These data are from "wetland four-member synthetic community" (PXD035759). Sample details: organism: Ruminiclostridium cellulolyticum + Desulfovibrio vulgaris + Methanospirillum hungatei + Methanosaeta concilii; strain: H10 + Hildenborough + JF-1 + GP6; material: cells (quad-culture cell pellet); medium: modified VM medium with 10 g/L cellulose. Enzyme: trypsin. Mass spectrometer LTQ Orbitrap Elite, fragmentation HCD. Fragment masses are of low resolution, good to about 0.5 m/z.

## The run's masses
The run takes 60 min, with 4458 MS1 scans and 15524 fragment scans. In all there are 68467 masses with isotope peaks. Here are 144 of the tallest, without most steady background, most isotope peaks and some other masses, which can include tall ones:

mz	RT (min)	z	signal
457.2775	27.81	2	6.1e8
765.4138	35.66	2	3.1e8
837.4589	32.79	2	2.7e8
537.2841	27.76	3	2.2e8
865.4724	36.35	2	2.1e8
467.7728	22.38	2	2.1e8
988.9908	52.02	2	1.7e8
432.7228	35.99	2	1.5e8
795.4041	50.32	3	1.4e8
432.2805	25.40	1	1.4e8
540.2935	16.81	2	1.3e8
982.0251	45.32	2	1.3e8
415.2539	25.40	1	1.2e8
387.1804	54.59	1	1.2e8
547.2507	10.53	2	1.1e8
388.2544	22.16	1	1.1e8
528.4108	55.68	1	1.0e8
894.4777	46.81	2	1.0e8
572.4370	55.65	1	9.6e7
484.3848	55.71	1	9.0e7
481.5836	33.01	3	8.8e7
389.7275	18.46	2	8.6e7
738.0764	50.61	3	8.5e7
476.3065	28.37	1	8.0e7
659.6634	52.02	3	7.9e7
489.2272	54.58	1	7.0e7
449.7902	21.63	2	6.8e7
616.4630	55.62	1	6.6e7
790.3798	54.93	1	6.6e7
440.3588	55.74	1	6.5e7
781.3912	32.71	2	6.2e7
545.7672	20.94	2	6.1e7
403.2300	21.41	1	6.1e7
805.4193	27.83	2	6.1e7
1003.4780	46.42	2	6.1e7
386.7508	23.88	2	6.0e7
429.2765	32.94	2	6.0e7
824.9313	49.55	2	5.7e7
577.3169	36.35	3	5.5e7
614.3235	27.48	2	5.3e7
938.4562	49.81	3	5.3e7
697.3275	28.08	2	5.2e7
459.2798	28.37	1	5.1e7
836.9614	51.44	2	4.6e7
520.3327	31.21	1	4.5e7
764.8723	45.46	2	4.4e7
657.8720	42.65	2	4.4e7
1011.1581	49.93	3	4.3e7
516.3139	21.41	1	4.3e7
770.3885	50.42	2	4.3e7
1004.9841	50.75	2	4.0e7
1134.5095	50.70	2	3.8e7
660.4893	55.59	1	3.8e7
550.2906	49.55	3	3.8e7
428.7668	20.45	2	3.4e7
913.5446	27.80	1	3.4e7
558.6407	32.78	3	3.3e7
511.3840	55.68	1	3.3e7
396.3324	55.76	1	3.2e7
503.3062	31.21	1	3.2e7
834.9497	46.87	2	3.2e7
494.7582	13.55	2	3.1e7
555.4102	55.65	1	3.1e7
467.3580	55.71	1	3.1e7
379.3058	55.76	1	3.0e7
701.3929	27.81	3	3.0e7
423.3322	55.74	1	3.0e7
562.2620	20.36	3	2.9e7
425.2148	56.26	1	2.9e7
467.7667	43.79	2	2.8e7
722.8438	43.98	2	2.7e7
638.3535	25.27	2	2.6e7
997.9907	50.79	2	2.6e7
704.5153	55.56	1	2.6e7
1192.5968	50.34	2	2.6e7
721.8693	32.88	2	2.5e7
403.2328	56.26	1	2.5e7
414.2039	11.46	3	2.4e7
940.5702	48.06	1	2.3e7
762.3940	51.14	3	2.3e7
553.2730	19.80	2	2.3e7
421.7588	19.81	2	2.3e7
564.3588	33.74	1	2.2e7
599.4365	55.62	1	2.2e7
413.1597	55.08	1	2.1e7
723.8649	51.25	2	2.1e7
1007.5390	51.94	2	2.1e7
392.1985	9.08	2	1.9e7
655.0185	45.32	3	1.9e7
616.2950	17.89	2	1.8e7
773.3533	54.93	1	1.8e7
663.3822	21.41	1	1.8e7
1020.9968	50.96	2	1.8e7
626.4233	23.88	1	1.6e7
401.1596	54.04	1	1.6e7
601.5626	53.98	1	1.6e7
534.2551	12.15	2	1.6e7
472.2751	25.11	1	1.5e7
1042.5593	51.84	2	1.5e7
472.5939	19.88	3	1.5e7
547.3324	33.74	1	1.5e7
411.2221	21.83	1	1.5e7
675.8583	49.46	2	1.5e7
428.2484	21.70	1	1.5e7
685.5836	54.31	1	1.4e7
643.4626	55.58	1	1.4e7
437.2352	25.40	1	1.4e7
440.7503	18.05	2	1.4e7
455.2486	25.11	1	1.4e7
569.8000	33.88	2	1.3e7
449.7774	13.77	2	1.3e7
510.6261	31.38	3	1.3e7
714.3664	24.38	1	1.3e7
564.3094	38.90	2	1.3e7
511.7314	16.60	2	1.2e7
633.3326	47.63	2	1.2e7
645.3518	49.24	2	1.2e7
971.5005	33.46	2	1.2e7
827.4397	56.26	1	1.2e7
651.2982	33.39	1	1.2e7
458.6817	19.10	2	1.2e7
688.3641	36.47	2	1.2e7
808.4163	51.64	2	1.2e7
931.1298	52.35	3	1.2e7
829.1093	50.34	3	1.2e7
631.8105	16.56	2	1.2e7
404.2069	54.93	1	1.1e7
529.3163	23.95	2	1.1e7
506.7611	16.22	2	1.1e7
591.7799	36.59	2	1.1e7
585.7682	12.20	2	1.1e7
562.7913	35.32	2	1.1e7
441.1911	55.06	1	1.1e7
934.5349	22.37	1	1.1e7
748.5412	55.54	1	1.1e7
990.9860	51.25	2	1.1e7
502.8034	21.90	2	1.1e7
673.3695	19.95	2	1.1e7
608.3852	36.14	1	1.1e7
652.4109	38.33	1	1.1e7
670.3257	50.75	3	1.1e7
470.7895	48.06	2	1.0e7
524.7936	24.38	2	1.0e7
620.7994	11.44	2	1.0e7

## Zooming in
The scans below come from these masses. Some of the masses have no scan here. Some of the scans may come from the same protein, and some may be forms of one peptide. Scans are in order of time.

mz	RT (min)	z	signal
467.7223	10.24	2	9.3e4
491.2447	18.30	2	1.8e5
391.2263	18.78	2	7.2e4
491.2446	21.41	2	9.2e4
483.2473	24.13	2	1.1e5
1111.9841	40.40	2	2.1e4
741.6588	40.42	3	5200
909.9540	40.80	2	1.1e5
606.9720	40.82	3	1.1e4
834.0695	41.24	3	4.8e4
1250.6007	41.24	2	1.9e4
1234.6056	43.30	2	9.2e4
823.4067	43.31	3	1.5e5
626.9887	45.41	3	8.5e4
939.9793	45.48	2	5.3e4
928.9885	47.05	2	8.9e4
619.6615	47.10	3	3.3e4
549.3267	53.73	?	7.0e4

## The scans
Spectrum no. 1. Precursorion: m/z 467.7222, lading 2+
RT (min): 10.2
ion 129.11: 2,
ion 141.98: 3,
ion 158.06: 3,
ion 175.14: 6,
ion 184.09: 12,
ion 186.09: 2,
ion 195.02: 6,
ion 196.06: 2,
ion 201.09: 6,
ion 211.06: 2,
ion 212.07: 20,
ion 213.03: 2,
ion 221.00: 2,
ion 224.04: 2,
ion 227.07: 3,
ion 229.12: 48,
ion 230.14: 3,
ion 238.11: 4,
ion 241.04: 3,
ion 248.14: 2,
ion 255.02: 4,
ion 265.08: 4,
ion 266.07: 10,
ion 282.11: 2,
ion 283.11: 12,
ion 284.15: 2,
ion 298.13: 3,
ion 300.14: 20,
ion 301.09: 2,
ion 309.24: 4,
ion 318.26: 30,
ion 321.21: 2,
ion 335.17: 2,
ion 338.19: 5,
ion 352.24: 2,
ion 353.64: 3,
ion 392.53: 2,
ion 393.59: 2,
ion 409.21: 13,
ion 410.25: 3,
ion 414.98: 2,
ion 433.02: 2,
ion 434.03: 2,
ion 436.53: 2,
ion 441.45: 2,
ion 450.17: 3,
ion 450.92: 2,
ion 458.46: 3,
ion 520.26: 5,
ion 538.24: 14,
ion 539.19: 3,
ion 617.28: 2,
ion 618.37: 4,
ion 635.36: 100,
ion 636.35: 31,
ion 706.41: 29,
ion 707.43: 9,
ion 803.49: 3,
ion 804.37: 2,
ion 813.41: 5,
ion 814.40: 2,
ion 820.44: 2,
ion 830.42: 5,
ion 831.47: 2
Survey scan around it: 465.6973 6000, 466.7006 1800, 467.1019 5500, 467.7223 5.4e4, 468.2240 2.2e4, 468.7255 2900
Peak labels: 175.14 -> y1 +R, 338.19 -> y2 +Y, 409.21 -> y3 +A, 538.24 -> y4 +E, 635.36 -> y5 +P, 318.26 -> y5(2+), 706.41 -> y6 +A, 229.12 -> b2 +NN, 300.14 -> b3 +A, 158.06 -> y1-NH3, 520.26 -> y4-H2O, 617.28 -> y5-H2O, 618.37 -> y5-NH3, 212.07 -> b2-NH3, 283.11 -> b3-NH3, 201.09 -> a2, 410.25 -> y3 13C, 539.19 -> y4 13C, 636.35 -> y5 13C, 707.43 -> y6 13C
Shortlist:
1) NNAPEAYR | 99%
Source protein: Type 3a cellulose-binding domain protein (Ccel_1491, B8I218)

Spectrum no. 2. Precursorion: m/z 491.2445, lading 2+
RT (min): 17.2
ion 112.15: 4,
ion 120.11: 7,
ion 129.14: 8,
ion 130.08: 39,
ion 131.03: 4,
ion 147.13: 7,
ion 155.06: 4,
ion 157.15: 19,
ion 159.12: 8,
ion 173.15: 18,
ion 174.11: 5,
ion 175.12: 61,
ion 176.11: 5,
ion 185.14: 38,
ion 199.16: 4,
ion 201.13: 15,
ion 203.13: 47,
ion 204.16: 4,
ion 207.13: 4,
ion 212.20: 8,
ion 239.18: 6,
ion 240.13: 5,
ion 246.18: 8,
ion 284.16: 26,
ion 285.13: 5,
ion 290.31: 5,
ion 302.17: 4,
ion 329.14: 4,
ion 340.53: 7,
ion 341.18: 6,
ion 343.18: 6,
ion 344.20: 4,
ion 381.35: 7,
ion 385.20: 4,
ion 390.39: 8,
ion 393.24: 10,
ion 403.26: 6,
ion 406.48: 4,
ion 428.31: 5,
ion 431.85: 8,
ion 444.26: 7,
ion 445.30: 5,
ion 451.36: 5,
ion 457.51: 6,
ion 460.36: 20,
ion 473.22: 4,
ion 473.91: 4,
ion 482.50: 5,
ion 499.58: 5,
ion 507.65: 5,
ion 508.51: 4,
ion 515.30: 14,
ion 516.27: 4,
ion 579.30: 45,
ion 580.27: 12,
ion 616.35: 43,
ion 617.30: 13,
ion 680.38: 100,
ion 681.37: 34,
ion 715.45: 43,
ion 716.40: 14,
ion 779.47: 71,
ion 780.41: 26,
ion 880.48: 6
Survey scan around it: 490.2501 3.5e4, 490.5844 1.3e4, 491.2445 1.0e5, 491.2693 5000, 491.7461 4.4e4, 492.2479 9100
Peak labels: 246.18 -> y2 +AR, 393.24 -> y3 +M[+15.9949], 579.30 -> y4 +W, 290.31 -> y4(2+), 680.38 -> y5 +T, 779.47 -> y6 +V, 390.39 -> y6(2+), 880.48 -> y7 +T, 203.13 -> b2 +TT, 302.17 -> b3 +V, 403.26 -> b4 +T, 157.15 -> y1-H2O, 431.85 -> y7-H2O(2+), 185.14 -> b2-H2O, 284.16 -> b3-H2O, 385.20 -> b4-H2O, 175.12 -> y1 or a2, 159.12 -> Imm-W, 580.27 -> y4 13C, 681.37 -> y5 13C, 780.41 -> y6 13C
Shortlist:
1) TTVTWM[+15.9949]AR | 99%
Source protein: Type 3a cellulose-binding domain protein (Ccel_1491, B8I218)

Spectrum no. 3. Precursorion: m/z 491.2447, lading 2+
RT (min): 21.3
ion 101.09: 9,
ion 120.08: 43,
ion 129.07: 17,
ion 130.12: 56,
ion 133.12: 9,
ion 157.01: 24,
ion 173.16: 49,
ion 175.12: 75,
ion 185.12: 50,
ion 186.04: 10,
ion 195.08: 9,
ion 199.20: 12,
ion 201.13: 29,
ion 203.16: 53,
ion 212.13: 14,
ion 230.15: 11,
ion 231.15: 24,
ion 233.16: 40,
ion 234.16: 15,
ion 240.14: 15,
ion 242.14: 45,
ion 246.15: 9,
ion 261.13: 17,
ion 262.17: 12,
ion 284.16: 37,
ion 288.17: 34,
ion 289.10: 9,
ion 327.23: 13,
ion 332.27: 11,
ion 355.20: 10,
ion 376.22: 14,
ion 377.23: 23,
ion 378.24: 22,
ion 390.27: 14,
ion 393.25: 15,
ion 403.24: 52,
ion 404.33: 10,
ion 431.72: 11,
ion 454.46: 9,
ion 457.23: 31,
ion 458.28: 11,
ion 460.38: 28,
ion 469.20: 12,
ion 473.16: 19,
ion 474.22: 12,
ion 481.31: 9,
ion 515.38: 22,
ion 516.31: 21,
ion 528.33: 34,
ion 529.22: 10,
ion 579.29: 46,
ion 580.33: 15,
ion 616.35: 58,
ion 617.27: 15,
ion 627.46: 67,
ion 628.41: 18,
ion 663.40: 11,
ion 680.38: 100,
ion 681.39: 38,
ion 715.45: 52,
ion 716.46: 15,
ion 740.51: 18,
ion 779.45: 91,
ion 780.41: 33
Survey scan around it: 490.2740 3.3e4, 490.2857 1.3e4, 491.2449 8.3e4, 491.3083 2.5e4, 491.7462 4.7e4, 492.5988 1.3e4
Same precursor as scan 2, but 4 min later. Shared peaks include scan 2's b2, b4, y2, y3, y4, y5, y6 and y6(2+).
Peak labels: 246.15 -> y2 +AR, 393.25 -> y3 +M[+15.9949], 579.29 -> y4 +W, 680.38 -> y5 +T, 779.45 -> y6 +V, 390.27 -> y6(2+), 203.16 -> b2 +TT, 403.24 -> b4 +VT, 376.22 -> y3-NH3, 185.12 -> b2-H2O, 284.16 -> b3-H2O, 175.12 -> y1 or a2, 404.33 -> b4 13C, 580.33 -> y4 13C, 681.39 -> y5 13C, 780.41 -> y6 13C
Shortlist:
1) TTVTWM[+15.9949]AR | 99%
Source protein: Type 3a cellulose-binding domain protein (Ccel_1491, B8I218)

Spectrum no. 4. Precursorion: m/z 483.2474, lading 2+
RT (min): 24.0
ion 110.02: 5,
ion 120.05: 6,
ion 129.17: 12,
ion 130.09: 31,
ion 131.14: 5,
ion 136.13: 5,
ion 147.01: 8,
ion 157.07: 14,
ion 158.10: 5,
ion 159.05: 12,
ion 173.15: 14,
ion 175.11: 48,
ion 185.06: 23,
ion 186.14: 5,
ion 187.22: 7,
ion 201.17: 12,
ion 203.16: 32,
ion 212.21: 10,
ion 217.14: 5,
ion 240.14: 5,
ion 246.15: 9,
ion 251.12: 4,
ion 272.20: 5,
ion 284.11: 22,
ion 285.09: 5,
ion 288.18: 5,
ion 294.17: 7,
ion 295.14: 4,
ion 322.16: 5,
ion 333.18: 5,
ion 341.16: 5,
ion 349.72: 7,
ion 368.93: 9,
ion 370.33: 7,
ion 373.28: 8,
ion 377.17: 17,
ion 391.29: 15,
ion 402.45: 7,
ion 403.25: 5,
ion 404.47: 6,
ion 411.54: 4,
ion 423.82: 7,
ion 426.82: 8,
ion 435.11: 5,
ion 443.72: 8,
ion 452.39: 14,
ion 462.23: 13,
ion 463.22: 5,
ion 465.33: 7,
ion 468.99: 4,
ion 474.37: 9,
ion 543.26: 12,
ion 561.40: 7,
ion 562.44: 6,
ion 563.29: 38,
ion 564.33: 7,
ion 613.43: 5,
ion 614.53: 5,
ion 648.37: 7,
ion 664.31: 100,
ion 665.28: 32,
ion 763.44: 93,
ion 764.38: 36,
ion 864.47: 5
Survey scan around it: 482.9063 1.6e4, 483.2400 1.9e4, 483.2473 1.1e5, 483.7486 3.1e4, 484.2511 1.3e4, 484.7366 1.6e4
Compared with scan 2, the neutral mass is about 15.99 Da lighter. Shared peaks include scan 2's b2, b4 and y2. Shifted by that mass: that scan's y3 to 377.17, y4 to 563.29, y5 to 664.31, y6 to 763.44, y7 to 864.47.
Peak labels: 246.15 -> y2 +AR, 377.17 -> y3 +M, 563.29 -> y4 +W, 664.31 -> y5 +T, 763.44 -> y6 +V, 864.47 -> y7 +T, 203.16 -> b2 +TT, 403.25 -> b4 +VT, 157.07 -> y1-H2O, 373.28 -> y6-H2O(2+), 185.06 -> b2-H2O, 284.11 -> b3-H2O, 175.11 -> y1 or a2, 474.37 -> prec-H2O(2+), 159.05 -> Imm-W, 564.33 -> y4 13C, 665.28 -> y5 13C, 764.38 -> y6 13C
Shortlist:
1) TTVTWMAR | 99%
Source protein: Type 3a cellulose-binding domain protein (Ccel_1491, B8I218)

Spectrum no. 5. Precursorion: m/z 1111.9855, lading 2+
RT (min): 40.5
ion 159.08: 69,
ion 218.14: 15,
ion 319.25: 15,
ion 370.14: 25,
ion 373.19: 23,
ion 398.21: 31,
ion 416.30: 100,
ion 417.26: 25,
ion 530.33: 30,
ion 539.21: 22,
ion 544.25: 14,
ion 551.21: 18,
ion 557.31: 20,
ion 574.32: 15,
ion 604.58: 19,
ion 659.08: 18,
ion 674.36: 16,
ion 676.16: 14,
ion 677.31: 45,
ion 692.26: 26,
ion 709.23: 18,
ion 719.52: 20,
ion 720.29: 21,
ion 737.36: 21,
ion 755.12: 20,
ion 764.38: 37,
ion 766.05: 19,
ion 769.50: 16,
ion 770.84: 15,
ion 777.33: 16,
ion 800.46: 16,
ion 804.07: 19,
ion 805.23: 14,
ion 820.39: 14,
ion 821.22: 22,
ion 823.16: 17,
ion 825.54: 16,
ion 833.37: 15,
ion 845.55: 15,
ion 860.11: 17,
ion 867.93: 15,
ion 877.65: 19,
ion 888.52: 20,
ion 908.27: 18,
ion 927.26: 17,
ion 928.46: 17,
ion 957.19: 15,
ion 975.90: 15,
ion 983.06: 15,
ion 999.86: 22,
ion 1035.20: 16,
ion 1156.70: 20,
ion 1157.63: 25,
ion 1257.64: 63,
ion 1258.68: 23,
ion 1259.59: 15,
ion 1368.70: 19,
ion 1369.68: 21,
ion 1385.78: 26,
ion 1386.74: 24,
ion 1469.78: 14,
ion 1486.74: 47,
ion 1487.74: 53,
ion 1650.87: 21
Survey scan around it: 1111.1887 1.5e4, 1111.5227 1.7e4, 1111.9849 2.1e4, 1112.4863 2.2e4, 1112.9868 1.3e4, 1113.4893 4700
Peak labels: 218.14 -> y2 +AK, 319.25 -> y3 +T, 416.30 -> y4 +P, 530.33 -> y5 +N, 677.31 -> y6 +F, 764.38 -> y7 +S, 1156.70 -> y10 +NDY, 1257.64 -> y11 +T, 1385.78 -> y12 +Q, 1486.74 -> y13 +T, 825.54 -> y14(2+) +Y, 373.19 -> b3 +ADW, 574.32 -> b5 +SN, 737.36 -> b6 +Y, 557.31 -> b5-NH3, 720.29 -> b6-NH3, 820.39 -> b7-H2O, 417.26 -> y4 13C, 1258.68 -> y11 13C, 1386.74 -> y12 13C, 1487.74 -> y13 13C
Shortlist:
1) ADWSNYTQTNDYSFNPTAK | 99%
Source protein: Type 3a cellulose-binding domain protein (Ccel_1491, B8I218)

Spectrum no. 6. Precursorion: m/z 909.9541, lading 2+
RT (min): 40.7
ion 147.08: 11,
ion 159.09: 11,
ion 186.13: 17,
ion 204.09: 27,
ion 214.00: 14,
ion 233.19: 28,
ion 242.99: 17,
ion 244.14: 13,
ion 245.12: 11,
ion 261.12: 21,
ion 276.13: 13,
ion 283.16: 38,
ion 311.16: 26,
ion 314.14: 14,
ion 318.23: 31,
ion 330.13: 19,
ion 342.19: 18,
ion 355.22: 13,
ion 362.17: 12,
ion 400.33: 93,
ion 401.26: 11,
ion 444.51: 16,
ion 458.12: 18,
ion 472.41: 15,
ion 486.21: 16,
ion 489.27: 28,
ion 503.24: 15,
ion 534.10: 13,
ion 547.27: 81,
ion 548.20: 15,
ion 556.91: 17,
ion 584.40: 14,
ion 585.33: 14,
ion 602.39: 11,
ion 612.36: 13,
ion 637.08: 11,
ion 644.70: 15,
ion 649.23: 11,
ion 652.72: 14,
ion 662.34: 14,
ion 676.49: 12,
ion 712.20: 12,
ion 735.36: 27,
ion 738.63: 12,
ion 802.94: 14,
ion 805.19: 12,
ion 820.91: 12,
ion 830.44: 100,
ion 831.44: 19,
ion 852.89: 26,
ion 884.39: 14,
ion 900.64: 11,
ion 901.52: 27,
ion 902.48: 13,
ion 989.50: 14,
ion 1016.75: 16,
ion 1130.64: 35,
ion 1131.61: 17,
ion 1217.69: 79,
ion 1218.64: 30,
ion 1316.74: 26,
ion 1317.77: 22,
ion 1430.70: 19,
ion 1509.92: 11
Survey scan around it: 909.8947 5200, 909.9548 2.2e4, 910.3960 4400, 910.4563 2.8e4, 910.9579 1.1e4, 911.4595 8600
Peak labels: 147.08 -> y1 +K, 204.09 -> y2 +G, 400.33 -> y4 +PV, 547.27 -> y5 +F, 662.34 -> y6 +D, 830.44 -> y8 +PA, 1016.75 -> y10 +DA, 1130.64 -> y11 +N, 1217.69 -> y12 +S, 1316.74 -> y13 +V, 1430.70 -> y14 +N, 261.12 -> b2 +IF, 318.23 -> b3 +G, 503.24 -> b5 +AN, 602.39 -> b6 +V, 989.50 -> b10, 186.13 -> y2-H2O, 884.39 -> y9-NH3, 486.21 -> b5-NH3, 584.40 -> b6-H2O, 233.19 -> a2, 401.26 -> y4 13C, 548.20 -> y5 13C, 831.44 -> y8 13C, 1131.61 -> y11 13C, 1218.64 -> y12 13C, 1317.77 -> y13 13C
Shortlist:
1) IFGANVSNDAPADFPVGK | 99%
Source protein: Type 3a cellulose-binding domain protein (Ccel_1491, B8I218)

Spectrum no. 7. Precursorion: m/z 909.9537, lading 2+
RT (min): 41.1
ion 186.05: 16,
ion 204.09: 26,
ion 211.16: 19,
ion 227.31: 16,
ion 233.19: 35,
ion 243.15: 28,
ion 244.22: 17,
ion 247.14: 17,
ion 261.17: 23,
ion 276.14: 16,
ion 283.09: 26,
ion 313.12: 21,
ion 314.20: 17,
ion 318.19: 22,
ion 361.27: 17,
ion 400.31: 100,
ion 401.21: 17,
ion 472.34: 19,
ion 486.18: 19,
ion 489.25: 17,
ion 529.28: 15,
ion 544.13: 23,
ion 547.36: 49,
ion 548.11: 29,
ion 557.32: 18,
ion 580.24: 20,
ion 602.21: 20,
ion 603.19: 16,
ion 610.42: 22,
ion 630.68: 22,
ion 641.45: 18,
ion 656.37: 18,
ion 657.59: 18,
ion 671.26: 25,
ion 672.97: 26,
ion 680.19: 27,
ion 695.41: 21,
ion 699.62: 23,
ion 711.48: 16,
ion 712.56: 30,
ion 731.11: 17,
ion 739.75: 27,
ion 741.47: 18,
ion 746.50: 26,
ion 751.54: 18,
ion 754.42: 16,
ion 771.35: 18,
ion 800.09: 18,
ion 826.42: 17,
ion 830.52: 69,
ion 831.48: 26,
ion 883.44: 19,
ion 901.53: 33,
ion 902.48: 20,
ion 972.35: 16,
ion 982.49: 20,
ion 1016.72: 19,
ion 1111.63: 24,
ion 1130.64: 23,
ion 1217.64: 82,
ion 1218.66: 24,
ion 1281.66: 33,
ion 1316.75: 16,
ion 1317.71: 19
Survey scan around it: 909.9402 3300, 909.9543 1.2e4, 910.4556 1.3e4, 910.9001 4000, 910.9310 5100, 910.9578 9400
Same precursor as scan 6 and at about the same time. Shared peaks include scan 6's b3, y2, y4, y5, y8, y11, y12 and y13.
Peak labels: 204.09 -> y2 +GK, 400.31 -> y4 +PV, 547.36 -> y5 +F, 830.52 -> y8 +PAD, 901.53 -> y9 +A, 1130.64 -> y11 +ND, 1217.64 -> y12 +S, 1316.75 -> y13 +V, 751.54 -> y15(2+) +AN, 261.17 -> b2 +IF, 318.19 -> b3 +G, 529.28 -> y5-H2O, 243.15 -> b2-H2O, 486.18 -> b5-NH3, 233.19 -> a2, 361.27 -> a4, 401.21 -> y4 13C, 831.48 -> y8 13C, 902.48 -> y9 13C, 1218.66 -> y12 13C
Shortlist:
1) IFGANVSNDAPADFPVGK | 99%
Source protein: Type 3a cellulose-binding domain protein (Ccel_1491, B8I218)

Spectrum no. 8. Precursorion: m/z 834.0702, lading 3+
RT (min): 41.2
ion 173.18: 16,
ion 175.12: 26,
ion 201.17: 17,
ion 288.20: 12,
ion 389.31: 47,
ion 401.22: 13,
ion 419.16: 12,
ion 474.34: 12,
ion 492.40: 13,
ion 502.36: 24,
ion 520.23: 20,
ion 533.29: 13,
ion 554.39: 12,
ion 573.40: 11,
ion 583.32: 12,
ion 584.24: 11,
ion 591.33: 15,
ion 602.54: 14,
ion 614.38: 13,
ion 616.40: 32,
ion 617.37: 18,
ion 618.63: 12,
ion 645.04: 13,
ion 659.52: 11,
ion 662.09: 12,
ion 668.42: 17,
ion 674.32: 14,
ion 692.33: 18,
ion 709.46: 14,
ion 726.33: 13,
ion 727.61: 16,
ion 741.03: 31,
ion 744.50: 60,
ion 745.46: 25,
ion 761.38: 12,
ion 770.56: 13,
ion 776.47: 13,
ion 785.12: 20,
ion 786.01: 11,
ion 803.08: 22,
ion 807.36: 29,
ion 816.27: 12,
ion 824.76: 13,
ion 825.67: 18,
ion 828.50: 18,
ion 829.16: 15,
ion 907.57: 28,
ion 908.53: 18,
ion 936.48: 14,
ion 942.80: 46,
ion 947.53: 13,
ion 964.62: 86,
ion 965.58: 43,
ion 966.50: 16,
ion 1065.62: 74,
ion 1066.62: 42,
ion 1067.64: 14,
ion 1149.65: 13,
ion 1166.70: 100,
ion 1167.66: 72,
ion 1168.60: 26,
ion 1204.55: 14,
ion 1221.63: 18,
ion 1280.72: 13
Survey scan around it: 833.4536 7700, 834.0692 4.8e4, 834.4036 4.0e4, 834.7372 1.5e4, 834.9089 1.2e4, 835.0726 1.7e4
Peak labels: 175.12 -> y1 +R, 288.20 -> y2 +I, 389.31 -> y3 +T, 502.36 -> y4 +I, 616.40 -> y5 +N, 744.50 -> y6 +Q, 907.57 -> y7 +Y, 964.62 -> y8 +G, 1065.62 -> y9 +T, 1166.70 -> y10 +T, 201.17 -> b2 +VT, 419.16 -> b3 +W[+31.9898], 520.23 -> b4 +T, 591.33 -> b5 +A, 692.33 -> b6 +T, 807.36 -> b7 +D, 936.48 -> b8 +E, 1221.63 -> b11 +NGN, 942.80 -> b17(2+), 947.53 -> y8-NH3, 1149.65 -> y10-NH3, 401.22 -> b3-H2O, 573.40 -> b5-H2O, 674.32 -> b6-H2O, 602.54 -> b11-H2O(2+), 709.46 -> b13-H2O(2+), 173.18 -> a2, 745.46 -> y6 13C, 908.53 -> y7 13C, 965.58 -> y8 13C, 1066.62 -> y9 13C, 1167.66 -> y10 13C
Shortlist:
1) VTW[+31.9898]TATDENGNITTGYQNITIR | 90%
Source protein: Type 3a cellulose-binding domain protein (Ccel_1491, B8I218)

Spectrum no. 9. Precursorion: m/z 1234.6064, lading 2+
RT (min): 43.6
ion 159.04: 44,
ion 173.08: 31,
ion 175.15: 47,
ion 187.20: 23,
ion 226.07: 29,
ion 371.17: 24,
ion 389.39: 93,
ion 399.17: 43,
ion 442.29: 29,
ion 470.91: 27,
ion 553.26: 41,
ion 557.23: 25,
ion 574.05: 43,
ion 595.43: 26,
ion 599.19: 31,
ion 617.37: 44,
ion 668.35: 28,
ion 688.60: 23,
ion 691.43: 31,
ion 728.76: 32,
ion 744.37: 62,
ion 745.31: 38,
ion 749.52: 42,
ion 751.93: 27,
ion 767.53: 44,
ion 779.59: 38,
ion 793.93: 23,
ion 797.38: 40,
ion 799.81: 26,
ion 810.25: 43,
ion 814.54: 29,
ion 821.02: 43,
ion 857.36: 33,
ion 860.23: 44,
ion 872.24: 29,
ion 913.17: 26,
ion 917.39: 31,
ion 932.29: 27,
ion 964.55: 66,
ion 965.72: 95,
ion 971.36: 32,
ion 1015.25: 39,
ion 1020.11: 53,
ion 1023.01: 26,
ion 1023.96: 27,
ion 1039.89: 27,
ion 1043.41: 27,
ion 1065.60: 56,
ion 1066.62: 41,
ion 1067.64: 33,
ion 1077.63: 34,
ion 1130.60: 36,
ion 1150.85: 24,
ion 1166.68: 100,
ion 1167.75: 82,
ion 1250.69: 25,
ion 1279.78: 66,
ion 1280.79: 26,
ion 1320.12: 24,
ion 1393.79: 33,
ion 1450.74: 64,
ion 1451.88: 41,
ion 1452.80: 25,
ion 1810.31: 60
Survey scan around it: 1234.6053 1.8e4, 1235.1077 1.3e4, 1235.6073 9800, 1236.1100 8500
Relative to scan 8, this peptide measures about 31.99 Da lighter. Recurring here: that scan's y1, y3, y6, y8, y9 and y10.
Peak labels: 175.15 -> y1 +R, 389.39 -> y3 +TI, 744.37 -> y6 +QNI, 964.55 -> y8 +GY, 1065.60 -> y9 +T, 1166.68 -> y10 +T, 1279.78 -> y11 +I, 1393.79 -> y12 +N, 1450.74 -> y13 +G, 688.60 -> y12-H2O(2+), 173.08 -> a2, 159.04 -> Imm-W, 745.31 -> y6 13C, 1066.62 -> y9 13C, 1167.75 -> y10 13C, 1280.79 -> y11 13C, 1451.88 -> y13 13C
Shortlist:
1) VTWTATDENGNITTGYQNITIR | 90%
Source protein: Type 3a cellulose-binding domain protein (Ccel_1491, B8I218)

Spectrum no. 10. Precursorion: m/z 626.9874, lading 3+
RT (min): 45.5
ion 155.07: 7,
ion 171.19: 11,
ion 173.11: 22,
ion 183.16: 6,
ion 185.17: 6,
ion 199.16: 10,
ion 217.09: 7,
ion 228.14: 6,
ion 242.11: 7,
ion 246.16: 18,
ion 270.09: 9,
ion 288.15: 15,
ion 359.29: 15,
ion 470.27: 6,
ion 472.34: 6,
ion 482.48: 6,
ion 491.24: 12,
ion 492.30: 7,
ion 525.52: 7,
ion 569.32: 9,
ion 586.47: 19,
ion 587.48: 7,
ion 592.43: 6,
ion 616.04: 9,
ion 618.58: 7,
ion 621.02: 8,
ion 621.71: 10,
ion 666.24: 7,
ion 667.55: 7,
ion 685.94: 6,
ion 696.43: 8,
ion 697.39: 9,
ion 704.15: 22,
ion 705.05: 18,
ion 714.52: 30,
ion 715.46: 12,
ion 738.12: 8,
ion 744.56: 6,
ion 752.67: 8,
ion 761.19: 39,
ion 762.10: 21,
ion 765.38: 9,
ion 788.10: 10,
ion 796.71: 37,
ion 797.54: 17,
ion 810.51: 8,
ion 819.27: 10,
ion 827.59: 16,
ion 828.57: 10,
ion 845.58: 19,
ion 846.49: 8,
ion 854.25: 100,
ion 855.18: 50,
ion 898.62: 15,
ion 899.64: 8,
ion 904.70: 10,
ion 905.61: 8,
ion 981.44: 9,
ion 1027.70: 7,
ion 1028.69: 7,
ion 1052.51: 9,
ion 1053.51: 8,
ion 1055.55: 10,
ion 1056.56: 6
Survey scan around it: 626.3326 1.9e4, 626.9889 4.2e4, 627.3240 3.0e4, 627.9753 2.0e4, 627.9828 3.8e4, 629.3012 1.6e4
Peak labels: 246.16 -> y2 +VK, 359.29 -> y3 +I, 472.34 -> y4 +I, 586.47 -> y5 +N, 714.52 -> y6 +Q, 827.59 -> y7 +L, 898.62 -> y8 +A, 525.52 -> y9(2+) +E[+21.9819], 618.58 -> y11(2+) +VS, 704.15 -> y13(2+) +GN, 796.71 -> y15(2+) +AN, 854.25 -> y16(2+) +D, 904.70 -> y17(2+) +T, 173.11 -> b2 +AT, 288.15 -> b3 +D, 981.44 -> b10, 491.24 -> b10(2+), 1052.51 -> b11 +A, 697.39 -> y6-NH3, 810.51 -> y7-NH3, 155.07 -> b2-H2O, 270.09 -> b3-H2O, 569.32 -> y10(2+) or y5-NH3, 761.19 -> y14(2+) or b15(2+), 587.48 -> y5 13C, 715.46 -> y6 13C, 828.57 -> y7 13C, 899.64 -> y8 13C
Shortlist:
1) ATDANGNVSEALQNIIVK with a sodium ion in place of a proton (+21.982 Da); the site is not settled | 90%
Source protein: Type 3a cellulose-binding domain protein (Ccel_1491, B8I218)

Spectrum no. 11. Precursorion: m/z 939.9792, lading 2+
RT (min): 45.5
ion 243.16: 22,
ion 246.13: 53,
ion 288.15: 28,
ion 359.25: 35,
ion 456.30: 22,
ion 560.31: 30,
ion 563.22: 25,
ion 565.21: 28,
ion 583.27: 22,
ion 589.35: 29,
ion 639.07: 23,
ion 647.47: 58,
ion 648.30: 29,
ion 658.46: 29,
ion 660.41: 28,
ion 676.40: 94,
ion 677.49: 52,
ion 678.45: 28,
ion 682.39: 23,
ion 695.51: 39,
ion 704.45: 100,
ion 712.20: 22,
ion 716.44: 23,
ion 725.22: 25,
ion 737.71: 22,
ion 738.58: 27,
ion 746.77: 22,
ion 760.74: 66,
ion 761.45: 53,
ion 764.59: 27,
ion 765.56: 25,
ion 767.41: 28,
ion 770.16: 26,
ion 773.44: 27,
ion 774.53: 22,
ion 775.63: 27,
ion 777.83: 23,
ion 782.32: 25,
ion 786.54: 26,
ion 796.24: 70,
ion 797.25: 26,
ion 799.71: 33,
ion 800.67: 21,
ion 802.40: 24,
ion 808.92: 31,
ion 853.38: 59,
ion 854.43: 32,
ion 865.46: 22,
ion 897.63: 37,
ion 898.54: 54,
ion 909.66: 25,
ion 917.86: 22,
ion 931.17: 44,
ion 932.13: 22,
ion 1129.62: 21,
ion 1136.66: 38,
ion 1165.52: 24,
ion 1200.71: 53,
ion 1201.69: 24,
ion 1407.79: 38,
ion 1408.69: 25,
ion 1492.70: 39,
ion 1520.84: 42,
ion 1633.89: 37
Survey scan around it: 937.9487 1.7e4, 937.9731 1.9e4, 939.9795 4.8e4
Same neutral mass as scan 10, in a different charge state and at about the same time. Recurring here: scan 10's b3, y2 and y8.
Peak labels: 246.13 -> y2 +VK, 898.54 -> y8, 1136.66 -> y10 +SE[+21.9819], 1520.84 -> y14, 760.74 -> y14(2+), 288.15 -> b3 +ATD, 1165.52 -> b12, 1407.79 -> b14 +QN, 1633.89 -> b16 +II, 456.30 -> b5-NH3, 725.22 -> b8-H2O, 802.40 -> a9, 359.25 -> y3 or b4, 931.17 -> prec-H2O(2+), 1408.69 -> b14 13C
Shortlist:
1) ATDANGNVSEALQNIIVK plus a sodium ion in place of a proton (+21.982 Da), site not determined | 90%
Source protein: Type 3a cellulose-binding domain protein (Ccel_1491, B8I218)

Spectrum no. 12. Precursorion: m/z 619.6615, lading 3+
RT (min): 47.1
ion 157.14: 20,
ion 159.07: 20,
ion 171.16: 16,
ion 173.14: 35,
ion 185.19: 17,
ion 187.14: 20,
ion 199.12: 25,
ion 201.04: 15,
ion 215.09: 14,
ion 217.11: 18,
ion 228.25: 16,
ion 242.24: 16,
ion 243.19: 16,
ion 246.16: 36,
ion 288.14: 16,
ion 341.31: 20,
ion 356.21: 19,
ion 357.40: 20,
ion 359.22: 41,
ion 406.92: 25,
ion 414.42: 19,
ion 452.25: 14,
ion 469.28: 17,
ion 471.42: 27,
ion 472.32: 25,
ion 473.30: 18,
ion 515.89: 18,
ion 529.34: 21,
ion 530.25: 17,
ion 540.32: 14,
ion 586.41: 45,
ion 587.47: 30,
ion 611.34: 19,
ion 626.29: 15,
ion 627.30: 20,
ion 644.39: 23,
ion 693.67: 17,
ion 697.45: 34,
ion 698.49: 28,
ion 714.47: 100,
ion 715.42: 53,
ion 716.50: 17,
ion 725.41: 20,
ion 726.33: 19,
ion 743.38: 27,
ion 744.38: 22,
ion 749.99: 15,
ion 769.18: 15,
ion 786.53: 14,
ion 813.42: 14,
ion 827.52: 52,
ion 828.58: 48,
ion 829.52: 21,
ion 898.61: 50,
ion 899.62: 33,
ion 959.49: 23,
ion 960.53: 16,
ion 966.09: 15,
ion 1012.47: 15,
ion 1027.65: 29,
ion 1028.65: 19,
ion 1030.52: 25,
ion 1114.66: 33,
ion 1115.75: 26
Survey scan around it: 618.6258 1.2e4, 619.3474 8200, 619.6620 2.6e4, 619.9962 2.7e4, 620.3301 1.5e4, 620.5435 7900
Against scan 10, this peptide measures about 21.98 Da lighter. The peaks in common include that scan's b2, b3, y2, y5, y6, y7 and y8. Shifted by that mass: scan 10's b10 to 959.49, b11 to 1030.52.
Peak labels: 246.16 -> y2 +VK, 586.41 -> y5 +NII, 714.47 -> y6 +Q, 827.52 -> y7 +L, 414.42 -> y7(2+), 898.61 -> y8 +A, 1027.65 -> y9 +E, 1114.66 -> y10 +S, 173.14 -> b2 +AT, 288.14 -> b3 +D, 644.39 -> b7, 743.38 -> b8 +V, 959.49 -> b10 +SE, 1030.52 -> b11 +A, 515.89 -> b11(2+), 228.25 -> y2-H2O, 341.31 -> y3-H2O, 697.45 -> y6-NH3, 626.29 -> b7-H2O, 725.41 -> b8-H2O, 406.92 -> b9-H2O(2+), 471.42 -> b10-H2O(2+), 1012.47 -> b11-H2O, 359.22 -> b4 or y3, 627.30 -> b7-NH3 or b13-H2O(2+), 749.99 -> y14(2+) or b15(2+), 715.42 -> y6 13C, 899.62 -> y8 13C, 960.53 -> b10 13C, 1028.65 -> y9 13C, 1115.75 -> y10 13C
Shortlist:
1) ATDANGNVSEALQNIIVK | 99%
Source protein: Type 3a cellulose-binding domain protein (Ccel_1491, B8I218)

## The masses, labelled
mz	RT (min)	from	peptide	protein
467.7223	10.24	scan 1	NNAPEAYR	Type 3a cellulose-binding domain protein (B8I218)
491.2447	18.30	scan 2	TTVTWM[+15.9949]AR	Type 3a cellulose-binding domain protein (B8I218)
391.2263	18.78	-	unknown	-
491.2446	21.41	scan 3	TTVTWM[+15.9949]AR	Type 3a cellulose-binding domain protein (B8I218)
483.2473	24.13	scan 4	TTVTWMAR	Type 3a cellulose-binding domain protein (B8I218)
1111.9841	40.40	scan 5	ADWSNYTQTNDYSFNPTAK	Type 3a cellulose-binding domain protein (B8I218)
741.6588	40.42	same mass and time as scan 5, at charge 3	ADWSNYTQTNDYSFNPTAK	Type 3a cellulose-binding domain protein (B8I218)
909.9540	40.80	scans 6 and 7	IFGANVSNDAPADFPVGK	Type 3a cellulose-binding domain protein (B8I218)
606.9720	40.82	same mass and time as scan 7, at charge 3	IFGANVSNDAPADFPVGK	Type 3a cellulose-binding domain protein (B8I218)
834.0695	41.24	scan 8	VTW[+31.9898]TATDENGNITTGYQNITIR	Type 3a cellulose-binding domain protein (B8I218)
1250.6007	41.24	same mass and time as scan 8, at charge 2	VTW[+31.9898]TATDENGNITTGYQNITIR	Type 3a cellulose-binding domain protein (B8I218)
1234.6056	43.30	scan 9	VTWTATDENGNITTGYQNITIR	Type 3a cellulose-binding domain protein (B8I218)
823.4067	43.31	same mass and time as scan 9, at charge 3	VTWTATDENGNITTGYQNITIR	Type 3a cellulose-binding domain protein (B8I218)
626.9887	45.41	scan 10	ATDANGNVSEALQNIIVK with a sodium ion in place of a proton (+21.982 Da) (unlocalised)	Type 3a cellulose-binding domain protein (B8I218)
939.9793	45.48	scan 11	ATDANGNVSEALQNIIVK with a sodium ion in place of a proton (+21.982 Da); the site is not settled	Type 3a cellulose-binding domain protein (B8I218)
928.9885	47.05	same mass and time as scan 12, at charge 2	ATDANGNVSEALQNIIVK	Type 3a cellulose-binding domain protein (B8I218)
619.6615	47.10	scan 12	ATDANGNVSEALQNIIVK	Type 3a cellulose-binding domain protein (B8I218)
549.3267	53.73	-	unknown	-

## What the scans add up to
- Scans 1, 2, 3, 4, 5, 6, 7, 8, 9, 10, 11 and 12: 6 peptides of Type 3a cellulose-binding domain protein (Ccel_1491, B8I218). These scans cover residues 1046-1063, 1104-1111, 2017-2038, 2090-2097, 2147-2164 and 2304-2322 of its 2344 residues.